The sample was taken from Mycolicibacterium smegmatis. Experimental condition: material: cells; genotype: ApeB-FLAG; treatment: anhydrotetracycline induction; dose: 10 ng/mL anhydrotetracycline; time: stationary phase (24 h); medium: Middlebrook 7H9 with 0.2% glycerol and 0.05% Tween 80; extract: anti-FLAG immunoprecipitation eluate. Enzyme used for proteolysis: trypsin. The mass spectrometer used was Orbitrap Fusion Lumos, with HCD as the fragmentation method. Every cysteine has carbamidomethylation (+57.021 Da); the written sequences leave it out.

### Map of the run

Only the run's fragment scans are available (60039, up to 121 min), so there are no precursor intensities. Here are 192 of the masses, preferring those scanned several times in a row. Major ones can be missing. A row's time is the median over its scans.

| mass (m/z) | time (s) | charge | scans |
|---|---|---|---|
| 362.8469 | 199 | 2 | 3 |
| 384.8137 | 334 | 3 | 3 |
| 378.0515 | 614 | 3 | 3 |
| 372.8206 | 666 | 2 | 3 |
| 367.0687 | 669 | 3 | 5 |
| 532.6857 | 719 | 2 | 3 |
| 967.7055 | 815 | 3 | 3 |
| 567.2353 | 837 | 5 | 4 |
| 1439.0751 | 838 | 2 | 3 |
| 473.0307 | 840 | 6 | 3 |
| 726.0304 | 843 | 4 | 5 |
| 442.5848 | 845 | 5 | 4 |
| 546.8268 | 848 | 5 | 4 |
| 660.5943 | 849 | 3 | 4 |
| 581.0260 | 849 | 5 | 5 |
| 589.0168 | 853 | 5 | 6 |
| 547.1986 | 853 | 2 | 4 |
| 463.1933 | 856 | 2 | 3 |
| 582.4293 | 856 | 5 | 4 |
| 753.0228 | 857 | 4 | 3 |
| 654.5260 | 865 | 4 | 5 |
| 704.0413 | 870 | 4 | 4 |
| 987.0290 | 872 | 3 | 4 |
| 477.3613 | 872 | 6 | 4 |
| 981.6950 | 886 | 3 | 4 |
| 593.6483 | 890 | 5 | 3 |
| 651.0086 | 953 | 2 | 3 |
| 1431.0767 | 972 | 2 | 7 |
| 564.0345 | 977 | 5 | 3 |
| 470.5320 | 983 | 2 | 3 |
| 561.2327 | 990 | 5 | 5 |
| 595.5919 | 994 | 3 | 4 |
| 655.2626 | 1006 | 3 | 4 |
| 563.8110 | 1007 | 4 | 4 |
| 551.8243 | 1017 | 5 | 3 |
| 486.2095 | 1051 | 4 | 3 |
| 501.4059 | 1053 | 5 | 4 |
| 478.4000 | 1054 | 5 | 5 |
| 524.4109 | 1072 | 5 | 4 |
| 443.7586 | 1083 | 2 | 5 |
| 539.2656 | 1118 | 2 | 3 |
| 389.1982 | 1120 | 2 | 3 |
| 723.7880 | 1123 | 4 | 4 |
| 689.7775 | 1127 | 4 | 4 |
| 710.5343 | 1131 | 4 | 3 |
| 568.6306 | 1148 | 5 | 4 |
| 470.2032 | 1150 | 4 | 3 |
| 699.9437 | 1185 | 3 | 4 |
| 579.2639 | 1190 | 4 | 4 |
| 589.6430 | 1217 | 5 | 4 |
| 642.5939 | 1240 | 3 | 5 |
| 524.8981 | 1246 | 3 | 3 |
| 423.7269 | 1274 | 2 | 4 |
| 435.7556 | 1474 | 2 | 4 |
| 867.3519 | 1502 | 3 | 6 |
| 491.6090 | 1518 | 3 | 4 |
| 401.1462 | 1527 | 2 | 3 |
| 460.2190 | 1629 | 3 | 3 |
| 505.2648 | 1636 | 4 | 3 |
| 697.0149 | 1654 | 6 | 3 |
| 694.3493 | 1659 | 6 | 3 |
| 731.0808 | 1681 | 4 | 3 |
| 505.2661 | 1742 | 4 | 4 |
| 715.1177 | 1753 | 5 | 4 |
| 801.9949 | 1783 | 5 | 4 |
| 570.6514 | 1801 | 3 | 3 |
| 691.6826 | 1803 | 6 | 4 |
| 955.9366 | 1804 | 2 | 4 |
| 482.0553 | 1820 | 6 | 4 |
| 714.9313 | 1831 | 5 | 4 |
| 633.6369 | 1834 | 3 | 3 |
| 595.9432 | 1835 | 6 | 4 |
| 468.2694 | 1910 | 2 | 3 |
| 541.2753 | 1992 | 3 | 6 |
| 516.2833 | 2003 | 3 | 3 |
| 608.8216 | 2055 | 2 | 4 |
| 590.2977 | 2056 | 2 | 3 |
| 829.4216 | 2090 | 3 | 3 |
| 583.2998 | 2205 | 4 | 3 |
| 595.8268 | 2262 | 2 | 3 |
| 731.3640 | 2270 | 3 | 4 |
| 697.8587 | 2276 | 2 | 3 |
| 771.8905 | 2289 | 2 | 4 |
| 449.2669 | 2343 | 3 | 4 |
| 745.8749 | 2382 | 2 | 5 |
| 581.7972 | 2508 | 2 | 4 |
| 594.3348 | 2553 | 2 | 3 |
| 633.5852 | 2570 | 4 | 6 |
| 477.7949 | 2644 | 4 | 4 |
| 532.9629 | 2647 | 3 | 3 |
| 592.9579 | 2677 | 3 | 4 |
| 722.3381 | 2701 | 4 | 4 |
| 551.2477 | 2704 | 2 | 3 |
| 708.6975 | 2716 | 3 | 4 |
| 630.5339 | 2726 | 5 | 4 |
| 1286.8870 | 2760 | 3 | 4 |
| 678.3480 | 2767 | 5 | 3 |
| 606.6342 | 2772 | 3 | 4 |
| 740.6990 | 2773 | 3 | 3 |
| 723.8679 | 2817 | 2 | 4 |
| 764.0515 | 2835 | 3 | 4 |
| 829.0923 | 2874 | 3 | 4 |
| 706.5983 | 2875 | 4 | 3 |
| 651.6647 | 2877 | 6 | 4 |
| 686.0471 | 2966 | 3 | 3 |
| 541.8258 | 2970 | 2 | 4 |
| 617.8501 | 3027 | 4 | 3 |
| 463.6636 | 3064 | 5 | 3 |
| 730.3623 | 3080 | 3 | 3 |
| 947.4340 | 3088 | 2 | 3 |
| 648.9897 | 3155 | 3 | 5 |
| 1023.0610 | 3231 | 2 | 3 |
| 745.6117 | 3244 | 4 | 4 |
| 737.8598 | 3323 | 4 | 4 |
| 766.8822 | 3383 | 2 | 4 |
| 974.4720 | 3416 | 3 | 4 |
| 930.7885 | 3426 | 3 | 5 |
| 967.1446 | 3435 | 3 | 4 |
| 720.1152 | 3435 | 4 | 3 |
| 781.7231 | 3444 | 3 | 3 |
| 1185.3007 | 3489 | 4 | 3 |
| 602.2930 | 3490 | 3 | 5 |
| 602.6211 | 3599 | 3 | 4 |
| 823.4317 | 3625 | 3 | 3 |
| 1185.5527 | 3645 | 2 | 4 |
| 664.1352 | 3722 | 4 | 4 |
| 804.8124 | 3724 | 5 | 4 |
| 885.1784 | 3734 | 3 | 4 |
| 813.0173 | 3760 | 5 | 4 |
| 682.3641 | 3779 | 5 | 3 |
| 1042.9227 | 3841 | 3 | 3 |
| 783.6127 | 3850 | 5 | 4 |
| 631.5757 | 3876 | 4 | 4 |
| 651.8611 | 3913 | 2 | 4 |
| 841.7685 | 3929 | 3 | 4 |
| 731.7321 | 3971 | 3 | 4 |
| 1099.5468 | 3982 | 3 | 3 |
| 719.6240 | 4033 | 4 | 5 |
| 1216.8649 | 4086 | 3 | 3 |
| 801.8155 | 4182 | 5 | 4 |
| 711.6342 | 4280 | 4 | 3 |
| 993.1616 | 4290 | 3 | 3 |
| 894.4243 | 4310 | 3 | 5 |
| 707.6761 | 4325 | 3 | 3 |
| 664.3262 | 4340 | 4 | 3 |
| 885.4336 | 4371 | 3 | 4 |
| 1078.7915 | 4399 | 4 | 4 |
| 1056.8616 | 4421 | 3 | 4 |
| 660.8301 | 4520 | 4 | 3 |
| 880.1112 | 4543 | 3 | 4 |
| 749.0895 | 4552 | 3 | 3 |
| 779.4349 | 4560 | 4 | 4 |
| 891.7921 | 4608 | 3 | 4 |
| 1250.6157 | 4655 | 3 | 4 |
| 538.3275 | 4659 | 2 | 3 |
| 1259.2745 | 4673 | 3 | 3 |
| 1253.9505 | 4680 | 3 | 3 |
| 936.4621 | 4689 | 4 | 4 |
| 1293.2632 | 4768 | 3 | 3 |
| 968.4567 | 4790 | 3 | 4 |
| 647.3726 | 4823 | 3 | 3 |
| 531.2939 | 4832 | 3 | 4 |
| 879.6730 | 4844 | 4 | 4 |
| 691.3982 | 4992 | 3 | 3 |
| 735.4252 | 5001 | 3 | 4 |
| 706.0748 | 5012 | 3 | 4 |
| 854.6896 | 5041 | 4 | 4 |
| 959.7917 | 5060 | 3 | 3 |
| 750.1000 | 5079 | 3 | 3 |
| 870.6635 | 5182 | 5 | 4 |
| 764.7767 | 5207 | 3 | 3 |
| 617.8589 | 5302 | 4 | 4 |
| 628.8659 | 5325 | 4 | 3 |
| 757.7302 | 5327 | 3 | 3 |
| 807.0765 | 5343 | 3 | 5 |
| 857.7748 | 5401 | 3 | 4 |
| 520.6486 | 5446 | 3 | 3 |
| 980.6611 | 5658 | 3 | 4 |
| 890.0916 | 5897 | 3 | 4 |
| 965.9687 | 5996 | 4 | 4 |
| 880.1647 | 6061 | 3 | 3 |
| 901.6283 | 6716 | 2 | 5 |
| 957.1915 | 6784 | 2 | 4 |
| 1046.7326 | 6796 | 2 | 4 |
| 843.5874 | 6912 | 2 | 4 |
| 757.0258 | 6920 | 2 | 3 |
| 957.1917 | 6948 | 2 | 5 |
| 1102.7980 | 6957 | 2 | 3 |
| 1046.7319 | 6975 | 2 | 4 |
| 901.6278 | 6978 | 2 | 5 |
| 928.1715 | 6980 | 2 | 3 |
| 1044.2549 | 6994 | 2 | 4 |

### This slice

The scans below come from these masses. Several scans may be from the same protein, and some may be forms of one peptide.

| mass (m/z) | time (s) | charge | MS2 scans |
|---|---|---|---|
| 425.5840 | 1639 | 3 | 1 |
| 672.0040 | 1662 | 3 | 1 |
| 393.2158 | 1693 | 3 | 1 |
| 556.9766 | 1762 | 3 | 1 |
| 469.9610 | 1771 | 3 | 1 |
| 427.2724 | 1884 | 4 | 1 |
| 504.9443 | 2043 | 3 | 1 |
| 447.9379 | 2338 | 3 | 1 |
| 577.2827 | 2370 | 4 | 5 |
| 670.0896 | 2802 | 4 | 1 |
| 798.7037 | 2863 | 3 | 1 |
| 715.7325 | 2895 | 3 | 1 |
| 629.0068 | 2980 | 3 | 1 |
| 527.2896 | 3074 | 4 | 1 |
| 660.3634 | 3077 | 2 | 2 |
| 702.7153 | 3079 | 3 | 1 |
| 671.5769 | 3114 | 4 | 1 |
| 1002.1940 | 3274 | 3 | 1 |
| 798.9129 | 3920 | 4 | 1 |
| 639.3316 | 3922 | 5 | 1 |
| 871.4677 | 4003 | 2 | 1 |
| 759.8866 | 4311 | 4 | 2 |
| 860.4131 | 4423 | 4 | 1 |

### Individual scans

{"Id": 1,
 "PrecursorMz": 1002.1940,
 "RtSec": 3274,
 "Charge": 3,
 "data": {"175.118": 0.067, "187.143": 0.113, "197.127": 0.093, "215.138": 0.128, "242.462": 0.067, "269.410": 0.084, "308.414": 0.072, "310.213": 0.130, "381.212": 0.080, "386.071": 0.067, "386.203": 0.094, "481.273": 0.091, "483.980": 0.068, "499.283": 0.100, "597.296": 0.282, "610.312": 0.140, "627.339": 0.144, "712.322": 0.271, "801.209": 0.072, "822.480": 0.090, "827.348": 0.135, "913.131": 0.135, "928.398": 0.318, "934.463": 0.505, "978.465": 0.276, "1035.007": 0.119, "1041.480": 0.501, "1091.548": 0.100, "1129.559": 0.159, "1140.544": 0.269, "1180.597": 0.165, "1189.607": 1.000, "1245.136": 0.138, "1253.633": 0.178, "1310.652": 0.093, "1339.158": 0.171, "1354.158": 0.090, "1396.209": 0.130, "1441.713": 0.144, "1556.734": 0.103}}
Peak annotations: 175.118 -> y1; 597.296 -> y5; 712.322 -> y6; 827.348 -> y7; 928.398 -> y8; 1041.480 -> y9; 1140.544 -> y10; 1253.633 -> y11; 1441.713 -> y13; 1556.734 -> y14; 978.465 -> y18 2+; 1035.007 -> y19 2+; 1091.548 -> y20 2+; 1189.607 -> y22 2+; 1310.652 -> y24 2+; 1339.158 -> y25 2+; 215.138 -> b2; 499.283 -> b5; 627.339 -> b6; 1180.597 -> y22-H2O 2+; 197.127 -> b2-H2O; 310.213 -> b3-H2O; 481.273 -> b5-H2O; 610.312 -> b6-NH3; 187.143 -> a2; 386.203 -> int(TLGN)
Sequence: ITLGNQPVLIGRADDSTLVLTDDYASTR
Confidence: confident, 99%
Source protein: FHA domain-containing protein FhaB (fhaB, A0QNG6)

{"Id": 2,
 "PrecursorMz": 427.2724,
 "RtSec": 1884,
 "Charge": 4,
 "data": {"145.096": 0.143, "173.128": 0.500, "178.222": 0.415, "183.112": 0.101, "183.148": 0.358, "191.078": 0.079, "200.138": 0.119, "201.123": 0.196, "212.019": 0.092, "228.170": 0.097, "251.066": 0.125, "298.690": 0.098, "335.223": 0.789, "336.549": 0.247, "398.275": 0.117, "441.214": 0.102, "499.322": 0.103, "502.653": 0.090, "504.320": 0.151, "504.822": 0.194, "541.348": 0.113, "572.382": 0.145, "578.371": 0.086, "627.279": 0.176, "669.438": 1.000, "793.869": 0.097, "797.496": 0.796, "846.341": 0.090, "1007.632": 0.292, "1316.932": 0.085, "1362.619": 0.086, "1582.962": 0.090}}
Peak annotations: 572.382 -> y5; 669.438 -> y6; 335.223 -> y6 2+; 797.496 -> y8; 1007.632 -> y10; 504.320 -> y10 2+; 336.549 -> y10 3+; 502.653 -> y15 3+; 201.123 -> b2; 183.112 -> b2-H2O; 173.128 -> a2; 228.170 -> int(VK); 398.275 -> int(AVKV)
Sequence: VTTAVKVPIGAPVRIGK
Confidence: probable, 90%
Source protein: FHA domain-containing protein FhaB (fhaB, A0QNG6)

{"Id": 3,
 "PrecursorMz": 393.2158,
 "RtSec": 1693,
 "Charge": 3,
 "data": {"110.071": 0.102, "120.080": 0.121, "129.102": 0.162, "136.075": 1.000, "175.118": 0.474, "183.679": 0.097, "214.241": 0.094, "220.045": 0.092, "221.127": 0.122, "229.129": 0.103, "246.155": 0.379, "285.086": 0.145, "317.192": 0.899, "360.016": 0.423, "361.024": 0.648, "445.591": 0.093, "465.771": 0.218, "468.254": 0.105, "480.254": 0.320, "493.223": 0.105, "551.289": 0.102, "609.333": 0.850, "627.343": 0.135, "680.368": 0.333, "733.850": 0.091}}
Peak annotations: 175.118 -> y1; 246.155 -> y2; 317.192 -> y3; 480.254 -> y4; 551.289 -> y5; 468.254 -> y8 2+; 627.343 -> b5; 229.129 -> y2-NH3; 609.333 -> b5-H2O; 680.368 -> b6-H2O; 136.075 -> immonium Y
Sequence: ELRLDAYAAR
Confidence: confident, 99%
Source protein: Alpha/beta hydrolase (MSMEG_4450, A0R0N6)

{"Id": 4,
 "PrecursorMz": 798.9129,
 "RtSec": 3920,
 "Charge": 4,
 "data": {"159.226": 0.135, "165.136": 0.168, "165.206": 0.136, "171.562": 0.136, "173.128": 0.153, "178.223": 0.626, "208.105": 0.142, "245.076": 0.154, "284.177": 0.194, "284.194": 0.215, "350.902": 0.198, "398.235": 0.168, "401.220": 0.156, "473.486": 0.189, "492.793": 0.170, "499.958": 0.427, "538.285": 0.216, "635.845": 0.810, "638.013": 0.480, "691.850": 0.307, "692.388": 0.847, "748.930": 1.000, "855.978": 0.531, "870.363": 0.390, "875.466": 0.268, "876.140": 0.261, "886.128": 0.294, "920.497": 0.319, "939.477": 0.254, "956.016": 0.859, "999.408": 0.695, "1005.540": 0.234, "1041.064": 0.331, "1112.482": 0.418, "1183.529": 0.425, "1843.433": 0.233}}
Peak annotations: 870.363 -> y7; 999.408 -> y8; 1112.482 -> y9; 1183.529 -> y10; 635.845 -> b11 2+; 692.388 -> b12 2+; 748.930 -> b13 2+; 855.978 -> b15 2+; 920.497 -> b16 2+; 956.016 -> b17 2+; 1041.064 -> b19 2+; 245.076 -> int(ED); 284.194 -> int(VAI)
Sequence: RAYRIEDGIPVLLVDEAVAIEDDAEHQR
Confidence: probable, 90%
Source protein: UPF0434 protein MSMEG_3764 (MSMEG_3764, A0QYS1)

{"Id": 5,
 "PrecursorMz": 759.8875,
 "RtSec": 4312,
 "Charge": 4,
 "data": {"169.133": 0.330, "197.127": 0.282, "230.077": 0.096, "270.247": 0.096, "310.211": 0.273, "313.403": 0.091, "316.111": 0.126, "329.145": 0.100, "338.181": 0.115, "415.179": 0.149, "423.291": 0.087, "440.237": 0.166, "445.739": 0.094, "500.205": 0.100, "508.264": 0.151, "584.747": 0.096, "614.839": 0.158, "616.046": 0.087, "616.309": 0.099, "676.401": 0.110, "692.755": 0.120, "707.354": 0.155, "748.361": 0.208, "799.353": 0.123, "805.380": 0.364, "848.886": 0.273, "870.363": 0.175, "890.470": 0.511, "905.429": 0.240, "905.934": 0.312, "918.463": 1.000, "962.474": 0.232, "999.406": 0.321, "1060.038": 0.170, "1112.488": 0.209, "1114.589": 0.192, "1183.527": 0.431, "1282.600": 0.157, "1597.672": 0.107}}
Against scan 4, the neutral mass is about 156.10 Da lighter. Shared peaks include that scan's y7, y8, y9 and y10.
Peak annotations: 440.237 -> y3; 870.363 -> y7; 999.406 -> y8; 500.205 -> y8 2+; 1112.488 -> y9; 1183.527 -> y10; 1282.600 -> y11; 799.353 -> y14 2+; 848.886 -> y15 2+; 905.429 -> y16 2+; 1060.038 -> y19 2+; 748.361 -> b6; 805.380 -> b7; 918.463 -> b8; 508.264 -> b9 2+; 1114.589 -> b10; 616.309 -> b5-NH3; 890.470 -> a8; 169.133 -> int(PV-CO); 197.127 -> int(PV); 310.211 -> int(IPV); 316.111 -> int(DEA); 415.179 -> int(IEDG); 423.291 -> int(IPVL); 905.934 -> y16 2+ isotope
Sequence: AYRIEDGIPVLLVDEAVAIEDDAEHQR
Confidence: confident, 99%
Source protein: UPF0434 protein MSMEG_3764 (MSMEG_3764, A0QYS1)

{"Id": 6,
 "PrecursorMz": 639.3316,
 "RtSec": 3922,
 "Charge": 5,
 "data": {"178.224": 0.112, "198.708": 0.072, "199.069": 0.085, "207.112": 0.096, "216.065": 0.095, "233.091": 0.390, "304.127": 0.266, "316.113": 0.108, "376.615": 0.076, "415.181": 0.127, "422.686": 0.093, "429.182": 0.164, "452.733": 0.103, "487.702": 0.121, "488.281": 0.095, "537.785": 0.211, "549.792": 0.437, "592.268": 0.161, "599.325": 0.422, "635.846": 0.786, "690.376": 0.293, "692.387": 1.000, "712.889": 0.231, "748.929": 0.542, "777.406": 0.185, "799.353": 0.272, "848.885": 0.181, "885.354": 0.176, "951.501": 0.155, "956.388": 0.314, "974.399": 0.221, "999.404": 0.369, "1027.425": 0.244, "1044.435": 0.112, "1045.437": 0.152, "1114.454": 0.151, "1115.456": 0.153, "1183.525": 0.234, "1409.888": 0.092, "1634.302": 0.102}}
The same neutral mass as scan 4, at another charge and at about the same time. Shared peaks include that scan's b11 2+, b12 2+, b13 2+, y8 and y10.
Peak annotations: 999.404 -> y8; 1183.525 -> y10; 592.268 -> y10 2+; 799.353 -> y14 2+; 848.885 -> y15 2+; 452.733 -> b7 2+; 537.785 -> b9 2+; 635.846 -> b11 2+; 692.387 -> b12 2+; 748.929 -> b13 2+; 316.113 -> int(DEA); 415.181 -> int(IEDG)
Sequence: RAYRIEDGIPVLLVDEAVAIEDDAEHQR
Confidence: probable, 90%
Source protein: UPF0434 protein MSMEG_3764 (MSMEG_3764, A0QYS1)

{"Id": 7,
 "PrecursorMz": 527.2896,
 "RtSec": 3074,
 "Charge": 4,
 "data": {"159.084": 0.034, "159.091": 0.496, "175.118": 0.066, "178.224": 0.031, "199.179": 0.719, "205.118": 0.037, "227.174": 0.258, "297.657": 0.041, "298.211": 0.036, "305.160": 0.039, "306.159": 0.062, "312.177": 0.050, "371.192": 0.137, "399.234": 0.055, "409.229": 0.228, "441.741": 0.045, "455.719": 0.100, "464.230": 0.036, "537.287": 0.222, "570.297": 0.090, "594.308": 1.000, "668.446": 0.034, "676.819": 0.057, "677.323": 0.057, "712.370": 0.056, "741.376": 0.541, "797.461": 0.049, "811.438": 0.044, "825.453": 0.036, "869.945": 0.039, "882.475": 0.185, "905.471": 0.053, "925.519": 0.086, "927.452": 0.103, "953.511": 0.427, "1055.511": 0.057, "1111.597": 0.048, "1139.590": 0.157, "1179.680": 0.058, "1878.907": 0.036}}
Peak annotations: 175.118 -> y1; 312.177 -> y2; 409.229 -> y3; 205.118 -> y3 2+; 537.287 -> y5; 594.308 -> y6; 297.657 -> y6 2+; 741.376 -> y7; 371.192 -> y7 2+; 927.452 -> y8; 464.230 -> y8 2+; 1055.511 -> y10; 227.174 -> b2; 298.211 -> b3; 1179.680 -> b12; 455.719 -> y8-NH3 2+; 199.179 -> a2; 159.091 -> immonium W
Sequence: LIAAGLRDQIGAWFGGAPHR
Confidence: confident, 99%
Source protein: Alpha/beta hydrolase (MSMEG_4450, A0R0N6)

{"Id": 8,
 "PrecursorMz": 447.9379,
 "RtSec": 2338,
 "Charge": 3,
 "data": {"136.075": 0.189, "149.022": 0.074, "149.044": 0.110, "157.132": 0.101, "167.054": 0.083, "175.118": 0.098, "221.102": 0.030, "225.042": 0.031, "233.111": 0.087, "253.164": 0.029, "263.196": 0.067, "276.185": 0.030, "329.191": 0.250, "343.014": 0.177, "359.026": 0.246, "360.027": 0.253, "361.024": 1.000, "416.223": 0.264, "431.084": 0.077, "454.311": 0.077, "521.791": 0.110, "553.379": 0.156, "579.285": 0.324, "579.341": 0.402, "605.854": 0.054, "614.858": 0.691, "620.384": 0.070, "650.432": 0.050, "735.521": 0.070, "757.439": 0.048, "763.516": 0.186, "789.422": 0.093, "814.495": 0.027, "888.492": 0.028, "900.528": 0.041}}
Peak annotations: 175.118 -> y1; 329.191 -> y3; 416.223 -> y4; 579.285 -> y5; 789.422 -> y7; 888.492 -> y8; 579.341 -> y10 2+; 614.858 -> y11 2+; 454.311 -> b4; 553.379 -> b5; 650.432 -> b6; 763.516 -> b7; 605.854 -> y11-H2O 2+; 157.132 -> a2; 735.521 -> a7; 136.075 -> immonium Y
Sequence: IALRVPLYSPGR
Confidence: confident, 99%
Source protein: Alpha/beta hydrolase (MSMEG_4450, A0R0N6)

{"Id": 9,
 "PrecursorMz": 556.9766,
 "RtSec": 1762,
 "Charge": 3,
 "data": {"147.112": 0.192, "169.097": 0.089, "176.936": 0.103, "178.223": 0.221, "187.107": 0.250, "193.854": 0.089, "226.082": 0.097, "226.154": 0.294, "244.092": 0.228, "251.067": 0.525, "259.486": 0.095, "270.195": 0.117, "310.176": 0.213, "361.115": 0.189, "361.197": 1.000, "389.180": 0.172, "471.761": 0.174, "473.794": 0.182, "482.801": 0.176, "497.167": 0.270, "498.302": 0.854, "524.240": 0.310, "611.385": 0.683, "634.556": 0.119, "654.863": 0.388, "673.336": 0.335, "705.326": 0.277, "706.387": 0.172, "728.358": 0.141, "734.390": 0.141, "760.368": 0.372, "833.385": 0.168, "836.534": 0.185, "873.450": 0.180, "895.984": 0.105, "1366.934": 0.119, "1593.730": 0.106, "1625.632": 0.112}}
Peak annotations: 361.197 -> y2; 705.326 -> y5; 833.385 -> y6; 270.195 -> b2; 498.302 -> b4; 611.385 -> b5; 836.534 -> b7; 482.801 -> b8 2+; 654.863 -> b11 2+; 473.794 -> b8-H2O 2+; 226.154 -> int(PK)
Sequence: RILDIPKQQTDWR
Confidence: confident, 99%
Source protein: Alpha/beta hydrolase (MSMEG_4450, A0R0N6)

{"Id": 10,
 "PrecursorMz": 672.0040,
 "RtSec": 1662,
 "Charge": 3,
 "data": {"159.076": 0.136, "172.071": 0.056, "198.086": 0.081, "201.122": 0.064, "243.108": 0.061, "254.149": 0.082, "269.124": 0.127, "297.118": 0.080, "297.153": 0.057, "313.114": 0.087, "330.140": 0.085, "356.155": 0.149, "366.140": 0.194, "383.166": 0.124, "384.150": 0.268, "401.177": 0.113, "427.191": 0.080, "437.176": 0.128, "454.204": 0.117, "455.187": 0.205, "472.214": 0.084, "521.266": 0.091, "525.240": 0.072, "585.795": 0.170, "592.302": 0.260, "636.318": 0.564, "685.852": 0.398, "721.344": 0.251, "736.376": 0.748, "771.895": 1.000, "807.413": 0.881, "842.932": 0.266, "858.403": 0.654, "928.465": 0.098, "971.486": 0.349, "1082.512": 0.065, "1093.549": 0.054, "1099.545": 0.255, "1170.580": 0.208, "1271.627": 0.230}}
Peak annotations: 521.266 -> y5; 592.302 -> y6; 721.344 -> y7; 858.403 -> y8; 971.486 -> y9; 1099.545 -> y10; 1170.580 -> y11; 585.795 -> y11 2+; 1271.627 -> y12; 636.318 -> y12 2+; 685.852 -> y13 2+; 736.376 -> y14 2+; 771.895 -> y15 2+; 807.413 -> y16 2+; 842.932 -> y17 2+; 928.465 -> y19 2+; 159.076 -> b2; 330.140 -> b4; 401.177 -> b5; 472.214 -> b6; 1082.512 -> y10-NH3; 198.086 -> b3-H2O; 313.114 -> b4-NH3; 383.166 -> b5-H2O; 384.150 -> b5-NH3; 454.204 -> b6-H2O; 455.187 -> b6-NH3; 525.240 -> b7-H2O; 172.071 -> int(GN); 201.122 -> int(TV); 243.108 -> int(GNA)
Sequence: GTGNAAATVTAQLHEAGTSTR
Confidence: confident, 99%
Source protein: Carbon monoxide dehydrogenase subunit G (CoxG) family protein (MSMEG_0749, A0QQG7)

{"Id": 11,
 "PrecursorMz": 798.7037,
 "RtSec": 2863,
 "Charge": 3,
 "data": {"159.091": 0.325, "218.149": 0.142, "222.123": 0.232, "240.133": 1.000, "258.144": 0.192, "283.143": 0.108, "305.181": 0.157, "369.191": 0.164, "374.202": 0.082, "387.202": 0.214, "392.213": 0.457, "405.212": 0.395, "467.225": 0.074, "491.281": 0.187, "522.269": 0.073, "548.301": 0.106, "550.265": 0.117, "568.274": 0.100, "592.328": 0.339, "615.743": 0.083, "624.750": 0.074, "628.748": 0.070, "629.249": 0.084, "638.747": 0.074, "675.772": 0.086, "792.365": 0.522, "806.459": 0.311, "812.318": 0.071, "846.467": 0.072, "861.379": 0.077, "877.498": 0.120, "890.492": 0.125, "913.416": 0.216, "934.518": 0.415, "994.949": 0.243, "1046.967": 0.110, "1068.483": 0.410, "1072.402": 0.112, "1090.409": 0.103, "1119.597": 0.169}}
Peak annotations: none made
Sequence: unassigned

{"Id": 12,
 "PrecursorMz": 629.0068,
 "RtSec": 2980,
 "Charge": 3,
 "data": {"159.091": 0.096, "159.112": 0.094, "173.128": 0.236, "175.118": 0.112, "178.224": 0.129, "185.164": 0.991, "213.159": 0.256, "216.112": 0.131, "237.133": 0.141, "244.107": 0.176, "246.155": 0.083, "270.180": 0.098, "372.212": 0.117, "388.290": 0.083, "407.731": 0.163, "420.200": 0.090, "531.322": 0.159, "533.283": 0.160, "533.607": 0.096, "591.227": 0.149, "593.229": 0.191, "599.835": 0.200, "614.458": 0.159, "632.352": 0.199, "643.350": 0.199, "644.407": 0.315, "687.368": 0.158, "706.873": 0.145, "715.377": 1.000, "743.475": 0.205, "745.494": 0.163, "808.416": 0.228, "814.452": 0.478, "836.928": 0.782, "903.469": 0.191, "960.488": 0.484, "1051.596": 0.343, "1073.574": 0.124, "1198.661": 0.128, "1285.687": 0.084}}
Peak annotations: 175.118 -> y1; 246.155 -> y2; 531.322 -> y5; 644.407 -> y6; 743.475 -> y7; 1051.596 -> y11; 1198.661 -> y12; 599.835 -> y12 2+; 1285.687 -> y13; 643.350 -> y13 2+; 715.377 -> y15 2+; 808.416 -> y16 2+; 836.928 -> y17 2+; 213.159 -> b2; 270.180 -> b3; 185.164 -> a2; 216.112 -> int(GW-CO); 237.133 -> int(HV); 244.107 -> int(GW); 159.091 -> immonium W
Sequence: LVGWGSSFGGGHVLTLAAR
Confidence: confident, 99%
Source protein: Alpha/beta hydrolase (MSMEG_4450, A0R0N6)
Further peaks fit a co-eluting peptide: RYPGGVLAIGGDVVLMNR [z=3] - 420.200 -> y3; 533.283 -> y4; 632.352 -> y5; 814.452 -> b8; 903.469 -> y8; 960.488 -> y9; 1073.574 -> y10

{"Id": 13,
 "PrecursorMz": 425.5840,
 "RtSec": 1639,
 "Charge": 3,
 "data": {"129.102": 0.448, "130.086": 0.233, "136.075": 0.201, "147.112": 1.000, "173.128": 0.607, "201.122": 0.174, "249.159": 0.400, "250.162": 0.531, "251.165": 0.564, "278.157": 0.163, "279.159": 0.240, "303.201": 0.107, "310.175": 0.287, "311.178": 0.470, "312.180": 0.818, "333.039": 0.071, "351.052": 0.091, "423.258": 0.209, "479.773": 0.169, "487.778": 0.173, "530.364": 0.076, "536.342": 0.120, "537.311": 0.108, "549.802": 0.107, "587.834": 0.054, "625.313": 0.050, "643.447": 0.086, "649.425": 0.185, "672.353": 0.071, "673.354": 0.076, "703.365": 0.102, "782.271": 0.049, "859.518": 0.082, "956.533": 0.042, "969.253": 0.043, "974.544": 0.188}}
Peak annotations: 147.112 -> y1; 303.201 -> y3; 530.364 -> y5; 643.447 -> y6; 859.518 -> y8; 974.544 -> y9; 487.778 -> y9 2+; 537.311 -> y10 2+; 587.834 -> y11 2+; 201.122 -> b2; 129.102 -> y1-H2O; 130.086 -> y1-NH3; 956.533 -> y9-H2O; 173.128 -> a2
Sequence: VTVDTDLKVVGK via the M+1 peak
Confidence: confident, 99%
Source protein: Carbon monoxide dehydrogenase subunit G (CoxG) family protein (MSMEG_0749, A0QQG7)

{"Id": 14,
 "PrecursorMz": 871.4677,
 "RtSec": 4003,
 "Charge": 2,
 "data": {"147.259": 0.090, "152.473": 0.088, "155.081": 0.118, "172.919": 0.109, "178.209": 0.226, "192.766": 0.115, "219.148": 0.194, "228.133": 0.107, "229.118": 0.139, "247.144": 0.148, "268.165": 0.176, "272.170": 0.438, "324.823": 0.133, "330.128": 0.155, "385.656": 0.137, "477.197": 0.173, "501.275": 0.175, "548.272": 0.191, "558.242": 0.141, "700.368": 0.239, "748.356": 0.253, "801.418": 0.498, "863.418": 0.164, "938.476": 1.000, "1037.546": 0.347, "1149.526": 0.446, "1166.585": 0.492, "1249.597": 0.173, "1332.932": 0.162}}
Peak annotations: 272.170 -> y2; 1149.526 -> y9; 155.081 -> b2; 268.165 -> b3
Sequence: GPLLLVGDEWLYNPR
Confidence: probable, 90%
Source protein: UPF0434 protein MSMEG_3764 (MSMEG_3764, A0QYS1)

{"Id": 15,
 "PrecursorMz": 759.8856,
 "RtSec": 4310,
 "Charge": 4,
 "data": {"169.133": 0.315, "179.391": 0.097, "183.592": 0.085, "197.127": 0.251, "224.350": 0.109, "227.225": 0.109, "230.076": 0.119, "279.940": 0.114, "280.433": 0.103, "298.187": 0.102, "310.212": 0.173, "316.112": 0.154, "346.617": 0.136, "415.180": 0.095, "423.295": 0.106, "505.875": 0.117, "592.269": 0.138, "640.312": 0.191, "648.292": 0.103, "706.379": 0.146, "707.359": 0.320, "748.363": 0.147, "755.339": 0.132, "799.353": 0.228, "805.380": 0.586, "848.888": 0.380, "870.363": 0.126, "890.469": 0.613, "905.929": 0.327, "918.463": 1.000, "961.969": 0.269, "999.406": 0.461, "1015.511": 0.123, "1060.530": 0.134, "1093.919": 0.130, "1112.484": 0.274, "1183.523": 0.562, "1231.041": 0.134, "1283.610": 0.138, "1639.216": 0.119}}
The same precursor as scan 5 and at about the same time. The peaks in common include scan 5's b7, b8, y7, y8, y9, y10, y14 2+ and y15 2+.
Peak annotations: 640.312 -> y5; 755.339 -> y6; 870.363 -> y7; 999.406 -> y8; 1112.484 -> y9; 1183.523 -> y10; 592.269 -> y10 2+; 799.353 -> y14 2+; 848.888 -> y15 2+; 961.969 -> y17 2+; 748.363 -> b6; 805.380 -> b7; 918.463 -> b8; 1015.511 -> b9; 890.469 -> a8; 169.133 -> int(PV-CO); 197.127 -> int(PV); 310.212 -> int(IPV); 316.112 -> int(DEA); 415.180 -> int(IEDG); 423.295 -> int(IPVL)
Sequence: AYRIEDGIPVLLVDEAVAIEDDAEHQR
Confidence: confident, 99%
Source protein: UPF0434 protein MSMEG_3764 (MSMEG_3764, A0QYS1)

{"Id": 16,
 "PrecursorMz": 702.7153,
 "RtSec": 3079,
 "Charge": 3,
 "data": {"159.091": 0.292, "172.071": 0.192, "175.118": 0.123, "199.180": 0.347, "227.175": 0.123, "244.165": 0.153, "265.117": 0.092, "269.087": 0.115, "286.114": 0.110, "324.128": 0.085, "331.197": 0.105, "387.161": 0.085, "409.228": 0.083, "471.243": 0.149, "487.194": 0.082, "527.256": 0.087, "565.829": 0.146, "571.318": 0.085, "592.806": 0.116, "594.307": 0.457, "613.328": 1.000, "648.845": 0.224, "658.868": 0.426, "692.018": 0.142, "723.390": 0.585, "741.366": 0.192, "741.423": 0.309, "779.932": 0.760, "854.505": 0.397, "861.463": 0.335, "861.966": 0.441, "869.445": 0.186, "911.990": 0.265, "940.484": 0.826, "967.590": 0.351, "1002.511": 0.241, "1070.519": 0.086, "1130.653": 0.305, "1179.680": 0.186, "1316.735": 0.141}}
The same neutral mass as scan 7, at another charge and at about the same time. Shared peaks include that scan's b2, b12, y1, y3 and y6.
Peak annotations: 175.118 -> y1; 409.228 -> y3; 594.307 -> y6; 869.445 -> y16 2+; 940.484 -> y18 2+; 227.175 -> b2; 1179.680 -> b12; 199.180 -> a2; 159.091 -> immonium W
Sequence: LIAAGLRDQIGAWFGGAPHR
Confidence: probable, 90%
Source protein: Alpha/beta hydrolase (MSMEG_4450, A0R0N6)

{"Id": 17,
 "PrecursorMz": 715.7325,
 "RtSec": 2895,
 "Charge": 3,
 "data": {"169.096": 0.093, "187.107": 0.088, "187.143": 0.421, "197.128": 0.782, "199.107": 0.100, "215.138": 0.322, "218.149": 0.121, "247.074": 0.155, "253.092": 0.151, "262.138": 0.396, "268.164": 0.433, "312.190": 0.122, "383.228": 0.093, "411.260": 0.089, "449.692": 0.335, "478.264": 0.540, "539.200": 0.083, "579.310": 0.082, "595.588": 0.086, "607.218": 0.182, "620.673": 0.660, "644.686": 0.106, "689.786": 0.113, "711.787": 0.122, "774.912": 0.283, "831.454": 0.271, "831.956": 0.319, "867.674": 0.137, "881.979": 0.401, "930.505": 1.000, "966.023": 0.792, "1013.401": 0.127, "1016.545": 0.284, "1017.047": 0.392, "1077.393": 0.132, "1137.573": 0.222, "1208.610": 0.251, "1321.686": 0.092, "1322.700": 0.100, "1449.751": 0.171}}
Peak annotations: 218.149 -> y2; 478.264 -> y4; 579.310 -> y5; 1137.573 -> y10; 1208.610 -> y11; 1321.686 -> y12; 1449.751 -> y13; 774.912 -> y14 2+; 831.454 -> y15 2+; 881.979 -> y16 2+; 930.505 -> y17 2+; 620.673 -> y17 3+; 966.023 -> y18 2+; 1016.545 -> y19 2+; 215.138 -> b2; 383.228 -> b4; 197.128 -> b2-H2O; 268.164 -> b3-H2O; 187.143 -> a2; 169.096 -> int(AP); 199.107 -> int(PT); 312.190 -> int(PTL); 411.260 -> int(PTLV); 831.956 -> y15 2+ isotope; 1017.047 -> y19 2+ isotope; 1322.700 -> y12 isotope
Sequence: ITAPTLVQLATKDDVTPYAK
Confidence: confident, 99%
Source protein: Alpha/beta hydrolase (MSMEG_4450, A0R0N6)

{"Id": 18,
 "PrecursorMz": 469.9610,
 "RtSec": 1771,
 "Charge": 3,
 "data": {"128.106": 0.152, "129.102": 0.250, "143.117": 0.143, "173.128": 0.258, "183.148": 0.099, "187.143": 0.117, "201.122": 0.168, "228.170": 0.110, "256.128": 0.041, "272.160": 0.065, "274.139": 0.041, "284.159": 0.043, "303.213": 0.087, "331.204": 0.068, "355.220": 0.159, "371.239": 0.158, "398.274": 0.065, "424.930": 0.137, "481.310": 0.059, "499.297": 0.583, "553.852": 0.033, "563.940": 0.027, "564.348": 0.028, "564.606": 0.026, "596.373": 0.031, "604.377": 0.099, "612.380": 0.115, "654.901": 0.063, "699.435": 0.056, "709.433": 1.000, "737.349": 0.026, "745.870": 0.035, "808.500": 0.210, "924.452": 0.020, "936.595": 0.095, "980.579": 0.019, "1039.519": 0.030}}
Compared with scan 2, this peptide measures about 298.20 Da lighter. Shared peaks include that scan's b2. Shifted by that mass, divided by the ion's charge: that scan's y6 to 371.239 (y3 here), y8 to 499.297 (y5 here), y10 to 709.433 (y7 here), y10 2+ to 355.220 (y7 2+ here).
Peak annotations: 371.239 -> y3; 499.297 -> y5; 612.380 -> y6; 709.433 -> y7; 355.220 -> y7 2+; 808.500 -> y8; 936.595 -> y9; 553.852 -> y11 2+; 604.377 -> y12 2+; 654.901 -> y13 2+; 201.122 -> b2; 699.435 -> b7; 284.159 -> b3-H2O; 173.128 -> a2; 228.170 -> int(VK); 256.128 -> int(TTA-H2O); 272.160 -> int(TAV); 274.139 -> int(TTA); 398.274 -> int(AVKV)
Sequence: VTTAVKVPIGAPVR
Confidence: confident, 99%
Source protein: FHA domain-containing protein FhaB (fhaB, A0QNG6)

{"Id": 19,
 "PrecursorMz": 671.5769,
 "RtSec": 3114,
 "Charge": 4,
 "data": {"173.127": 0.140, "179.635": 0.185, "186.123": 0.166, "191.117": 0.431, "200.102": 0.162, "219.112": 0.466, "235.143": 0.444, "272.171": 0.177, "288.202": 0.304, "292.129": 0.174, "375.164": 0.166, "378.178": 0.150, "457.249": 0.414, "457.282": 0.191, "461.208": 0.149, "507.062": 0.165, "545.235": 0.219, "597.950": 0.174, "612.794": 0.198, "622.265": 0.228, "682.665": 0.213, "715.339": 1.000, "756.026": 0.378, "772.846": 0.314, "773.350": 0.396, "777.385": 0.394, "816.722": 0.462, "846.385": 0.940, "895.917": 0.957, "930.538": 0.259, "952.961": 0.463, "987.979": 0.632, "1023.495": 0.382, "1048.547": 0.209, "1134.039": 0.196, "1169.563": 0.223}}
Peak annotations: 272.171 -> y2; 457.249 -> y4; 715.339 -> y12 2+; 772.846 -> y13 2+; 846.385 -> y14 2+; 895.917 -> y15 2+; 987.979 -> y17 2+; 1023.495 -> y18 2+; 682.665 -> y18 3+; 756.026 -> y20 3+; 219.112 -> b2; 191.117 -> a2; 200.102 -> int(AQ); 292.129 -> int(AGY); 773.350 -> y13 2+ isotope
Sequence: FAQAGYAALVFDYRHWGASDGQPR
Confidence: probable, 90%
Source protein: Alpha/beta hydrolase (MSMEG_4450, A0R0N6)

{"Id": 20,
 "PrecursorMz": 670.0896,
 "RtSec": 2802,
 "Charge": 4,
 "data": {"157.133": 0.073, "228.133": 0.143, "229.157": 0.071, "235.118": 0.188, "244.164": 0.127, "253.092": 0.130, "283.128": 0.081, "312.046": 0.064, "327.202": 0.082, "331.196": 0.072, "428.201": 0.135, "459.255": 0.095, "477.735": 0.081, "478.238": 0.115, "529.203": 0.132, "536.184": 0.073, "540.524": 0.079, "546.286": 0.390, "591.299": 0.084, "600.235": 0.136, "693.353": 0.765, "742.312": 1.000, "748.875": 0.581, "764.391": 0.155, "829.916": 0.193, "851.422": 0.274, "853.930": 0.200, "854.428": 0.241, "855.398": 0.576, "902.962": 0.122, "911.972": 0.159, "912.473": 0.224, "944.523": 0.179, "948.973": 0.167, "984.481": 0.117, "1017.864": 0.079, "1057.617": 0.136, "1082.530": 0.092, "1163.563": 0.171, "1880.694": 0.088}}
Peak annotations: 244.164 -> y2; 331.196 -> y3; 459.255 -> y4; 546.286 -> y5; 693.353 -> y6; 764.391 -> y7; 851.422 -> y8; 1163.563 -> y12; 748.875 -> y15 2+; 911.972 -> y18 2+; 253.092 -> b2; 529.203 -> b4; 600.235 -> b5; 742.312 -> b7; 855.398 -> b8; 428.201 -> b8 2+; 477.735 -> b9 2+; 1082.530 -> b10; 591.299 -> b11 2+; 829.916 -> b16 2+; 853.930 -> y17-NH3 2+; 902.962 -> y18-H2O 2+; 984.481 -> b20-NH3 2+; 228.133 -> int(VQ); 235.118 -> int(PH); 327.202 -> int(VQV); 478.238 -> int(PHVSG); 854.428 -> y17-NH3 2+ isotope; 912.473 -> y18 2+ isotope
Sequence: DHEFAAAIVQVPHVSGPASAFSQSPK
Confidence: confident, 99%
Source protein: Alpha/beta hydrolase (MSMEG_4450, A0R0N6)

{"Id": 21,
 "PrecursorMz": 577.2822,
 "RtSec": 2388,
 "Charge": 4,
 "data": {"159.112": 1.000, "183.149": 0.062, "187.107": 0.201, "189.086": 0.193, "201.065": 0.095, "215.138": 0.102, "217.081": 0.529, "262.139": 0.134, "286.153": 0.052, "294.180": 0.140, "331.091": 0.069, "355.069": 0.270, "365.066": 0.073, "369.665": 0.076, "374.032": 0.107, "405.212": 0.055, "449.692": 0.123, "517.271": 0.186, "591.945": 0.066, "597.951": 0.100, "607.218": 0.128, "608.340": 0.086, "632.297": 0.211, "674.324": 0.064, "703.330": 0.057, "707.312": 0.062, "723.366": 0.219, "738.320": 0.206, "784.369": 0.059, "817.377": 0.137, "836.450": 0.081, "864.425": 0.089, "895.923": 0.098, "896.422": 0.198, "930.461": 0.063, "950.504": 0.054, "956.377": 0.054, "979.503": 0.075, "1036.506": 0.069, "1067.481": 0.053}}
Peak annotations: none made
Sequence: unidentified

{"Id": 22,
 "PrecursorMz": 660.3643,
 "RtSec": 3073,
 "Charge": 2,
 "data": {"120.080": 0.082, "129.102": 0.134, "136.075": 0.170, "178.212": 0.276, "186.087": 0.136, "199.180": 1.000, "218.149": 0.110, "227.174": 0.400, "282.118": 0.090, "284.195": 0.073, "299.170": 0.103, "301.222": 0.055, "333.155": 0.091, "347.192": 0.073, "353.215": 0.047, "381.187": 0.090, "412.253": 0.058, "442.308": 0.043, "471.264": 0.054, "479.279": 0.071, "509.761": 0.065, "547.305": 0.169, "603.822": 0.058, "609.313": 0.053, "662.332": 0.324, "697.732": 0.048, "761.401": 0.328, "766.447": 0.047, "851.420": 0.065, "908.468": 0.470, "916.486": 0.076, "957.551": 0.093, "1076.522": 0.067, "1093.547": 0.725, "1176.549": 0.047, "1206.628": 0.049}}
Peak annotations: 218.149 -> y2; 347.192 -> y3; 547.305 -> y5; 662.332 -> y6; 761.401 -> y7; 908.468 -> y8; 1093.547 -> y10; 1206.628 -> y11; 603.822 -> y11 2+; 227.174 -> b2; 284.195 -> b3; 412.253 -> b4; 129.102 -> y1-H2O; 509.761 -> y9-H2O 2+; 1076.522 -> y10-NH3; 199.180 -> a2; 186.087 -> int(GQ); 299.170 -> int(LGQ); 333.155 -> int(GQF); 120.080 -> immonium F
Sequence: LLGQFVDSLEAK
Confidence: confident, 99%
Source protein: Carbon monoxide dehydrogenase subunit G (CoxG) family protein (MSMEG_0749, A0QQG7)

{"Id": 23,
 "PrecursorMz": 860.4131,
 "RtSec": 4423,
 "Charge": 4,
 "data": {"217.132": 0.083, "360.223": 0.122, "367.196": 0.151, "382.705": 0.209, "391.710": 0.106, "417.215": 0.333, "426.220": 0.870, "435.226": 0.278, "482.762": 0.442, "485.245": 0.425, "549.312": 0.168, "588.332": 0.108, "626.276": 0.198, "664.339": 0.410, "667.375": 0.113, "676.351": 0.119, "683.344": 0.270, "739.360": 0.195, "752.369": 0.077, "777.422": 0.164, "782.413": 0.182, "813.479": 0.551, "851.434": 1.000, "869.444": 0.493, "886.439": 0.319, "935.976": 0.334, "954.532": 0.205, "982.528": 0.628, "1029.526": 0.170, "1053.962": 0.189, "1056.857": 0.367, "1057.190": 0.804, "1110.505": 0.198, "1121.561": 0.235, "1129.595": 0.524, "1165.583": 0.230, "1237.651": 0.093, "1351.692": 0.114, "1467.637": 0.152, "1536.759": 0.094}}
Peak annotations: 549.312 -> y4; 664.339 -> y5; 777.422 -> y6; 1121.561 -> y9; 869.444 -> y14 2+; 1467.637 -> b12
Sequence: SYDITHFEPYVDPHFEQIVTDQIDFLNR
Confidence: possible, 60%
Source protein: Alpha/beta hydrolase (MSMEG_4450, A0R0N6), if the peptide is right

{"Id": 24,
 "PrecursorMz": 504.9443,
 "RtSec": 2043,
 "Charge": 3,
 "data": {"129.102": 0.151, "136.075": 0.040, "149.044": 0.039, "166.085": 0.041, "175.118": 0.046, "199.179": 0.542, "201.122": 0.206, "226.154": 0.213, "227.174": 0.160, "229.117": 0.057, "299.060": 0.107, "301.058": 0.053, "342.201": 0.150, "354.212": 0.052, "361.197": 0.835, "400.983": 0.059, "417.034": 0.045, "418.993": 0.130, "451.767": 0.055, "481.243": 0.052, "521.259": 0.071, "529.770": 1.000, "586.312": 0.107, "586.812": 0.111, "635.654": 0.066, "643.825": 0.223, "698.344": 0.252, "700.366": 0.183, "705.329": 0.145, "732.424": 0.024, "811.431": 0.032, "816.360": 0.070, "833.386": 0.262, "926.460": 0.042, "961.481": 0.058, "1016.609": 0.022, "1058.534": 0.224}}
Against scan 9, the neutral mass is about 156.10 Da lighter. Shared peaks include that scan's y2, y5 and y6. Moved by the same mass: scan 9's b4 to 342.201 (b3 here).
Peak annotations: 175.118 -> y1; 361.197 -> y2; 705.329 -> y5; 833.386 -> y6; 961.481 -> y7; 481.243 -> y7 2+; 1058.534 -> y8; 529.770 -> y8 2+; 586.312 -> y9 2+; 643.825 -> y10 2+; 700.366 -> y11 2+; 227.174 -> b2; 342.201 -> b3; 816.360 -> y6-NH3; 521.259 -> y8-NH3 2+; 199.179 -> a2; 201.122 -> int(LD-CO); 226.154 -> int(PK); 229.117 -> int(LD); 354.212 -> int(PKQ); 698.344 -> int(PKQQTD); 586.812 -> y9 2+ isotope
Sequence: ILDIPKQQTDWR
Confidence: confident, 99%
Source protein: Alpha/beta hydrolase (MSMEG_4450, A0R0N6)

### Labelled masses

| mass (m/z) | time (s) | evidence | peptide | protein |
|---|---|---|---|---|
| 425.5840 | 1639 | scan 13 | VTVDTDLKVVGK via the M+1 peak | Carbon monoxide dehydrogenase subunit G (CoxG) family protein (A0QQG7) |
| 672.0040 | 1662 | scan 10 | GTGNAAATVTAQLHEAGTSTR | Carbon monoxide dehydrogenase subunit G (CoxG) family protein (A0QQG7) |
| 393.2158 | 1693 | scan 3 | ELRLDAYAAR | Alpha/beta hydrolase (A0R0N6) |
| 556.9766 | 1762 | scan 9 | RILDIPKQQTDWR | Alpha/beta hydrolase (A0R0N6) |
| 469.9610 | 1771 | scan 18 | VTTAVKVPIGAPVR | fhaB |
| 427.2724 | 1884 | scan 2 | VTTAVKVPIGAPVRIGK | fhaB |
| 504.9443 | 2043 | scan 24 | ILDIPKQQTDWR | Alpha/beta hydrolase (A0R0N6) |
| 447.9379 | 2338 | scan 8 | IALRVPLYSPGR | Alpha/beta hydrolase (A0R0N6) |
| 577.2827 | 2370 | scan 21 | unlabelled | - |
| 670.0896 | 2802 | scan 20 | DHEFAAAIVQVPHVSGPASAFSQSPK | Alpha/beta hydrolase (A0R0N6) |
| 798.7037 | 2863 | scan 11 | unlabelled | - |
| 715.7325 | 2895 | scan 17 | ITAPTLVQLATKDDVTPYAK | Alpha/beta hydrolase (A0R0N6) |
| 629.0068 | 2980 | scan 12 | LVGWGSSFGGGHVLTLAAR | Alpha/beta hydrolase (A0R0N6) |
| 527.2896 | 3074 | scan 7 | LIAAGLRDQIGAWFGGAPHR | Alpha/beta hydrolase (A0R0N6) |
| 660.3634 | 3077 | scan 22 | LLGQFVDSLEAK | Carbon monoxide dehydrogenase subunit G (CoxG) family protein (A0QQG7) |
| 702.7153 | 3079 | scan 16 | LIAAGLRDQIGAWFGGAPHR | Alpha/beta hydrolase (A0R0N6) |
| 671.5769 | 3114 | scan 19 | FAQAGYAALVFDYRHWGASDGQPR | Alpha/beta hydrolase (A0R0N6) |
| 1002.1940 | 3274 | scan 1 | ITLGNQPVLIGRADDSTLVLTDDYASTR | fhaB |
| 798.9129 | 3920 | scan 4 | RAYRIEDGIPVLLVDEAVAIEDDAEHQR | UPF0434 protein MSMEG_3764 (A0QYS1) |
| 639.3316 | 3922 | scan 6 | RAYRIEDGIPVLLVDEAVAIEDDAEHQR | UPF0434 protein MSMEG_3764 (A0QYS1) |
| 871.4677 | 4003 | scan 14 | GPLLLVGDEWLYNPR | UPF0434 protein MSMEG_3764 (A0QYS1) |
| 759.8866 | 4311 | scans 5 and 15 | AYRIEDGIPVLLVDEAVAIEDDAEHQR | UPF0434 protein MSMEG_3764 (A0QYS1) |
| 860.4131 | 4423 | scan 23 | SYDITHFEPYVDPHFEQIVTDQIDFLNR (uncertain) | Alpha/beta hydrolase (A0R0N6), if the peptide is right |

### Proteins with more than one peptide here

- Scans 1, 2 and 18: 3 peptides of FHA domain-containing protein FhaB (fhaB, A0QNG6). These scans cover residues 76-103 and 132-148 of its 155 residues.
- Scans 3, 7, 8, 9, 12, 16, 17, 19, 20 and 24: 9 peptides of Alpha/beta hydrolase (MSMEG_4450, A0R0N6). These scans cover residues 48-94, 111-155, 160-179, 227-238 and 243-262 of its 311 residues. Scan 23 may belong here too.
- Scans 4, 5, 6, 14 and 15: 3 peptides of UPF0434 protein MSMEG_3764 (MSMEG_3764, A0QYS1). These scans cover residues 17-31 and 34-61 of its 69 residues.
- Scans 10, 13 and 22: 3 peptides of Carbon monoxide dehydrogenase subunit G (CoxG) family protein (MSMEG_0749, A0QQG7). These scans cover residues 85-117 and 133-144 of its 231 residues.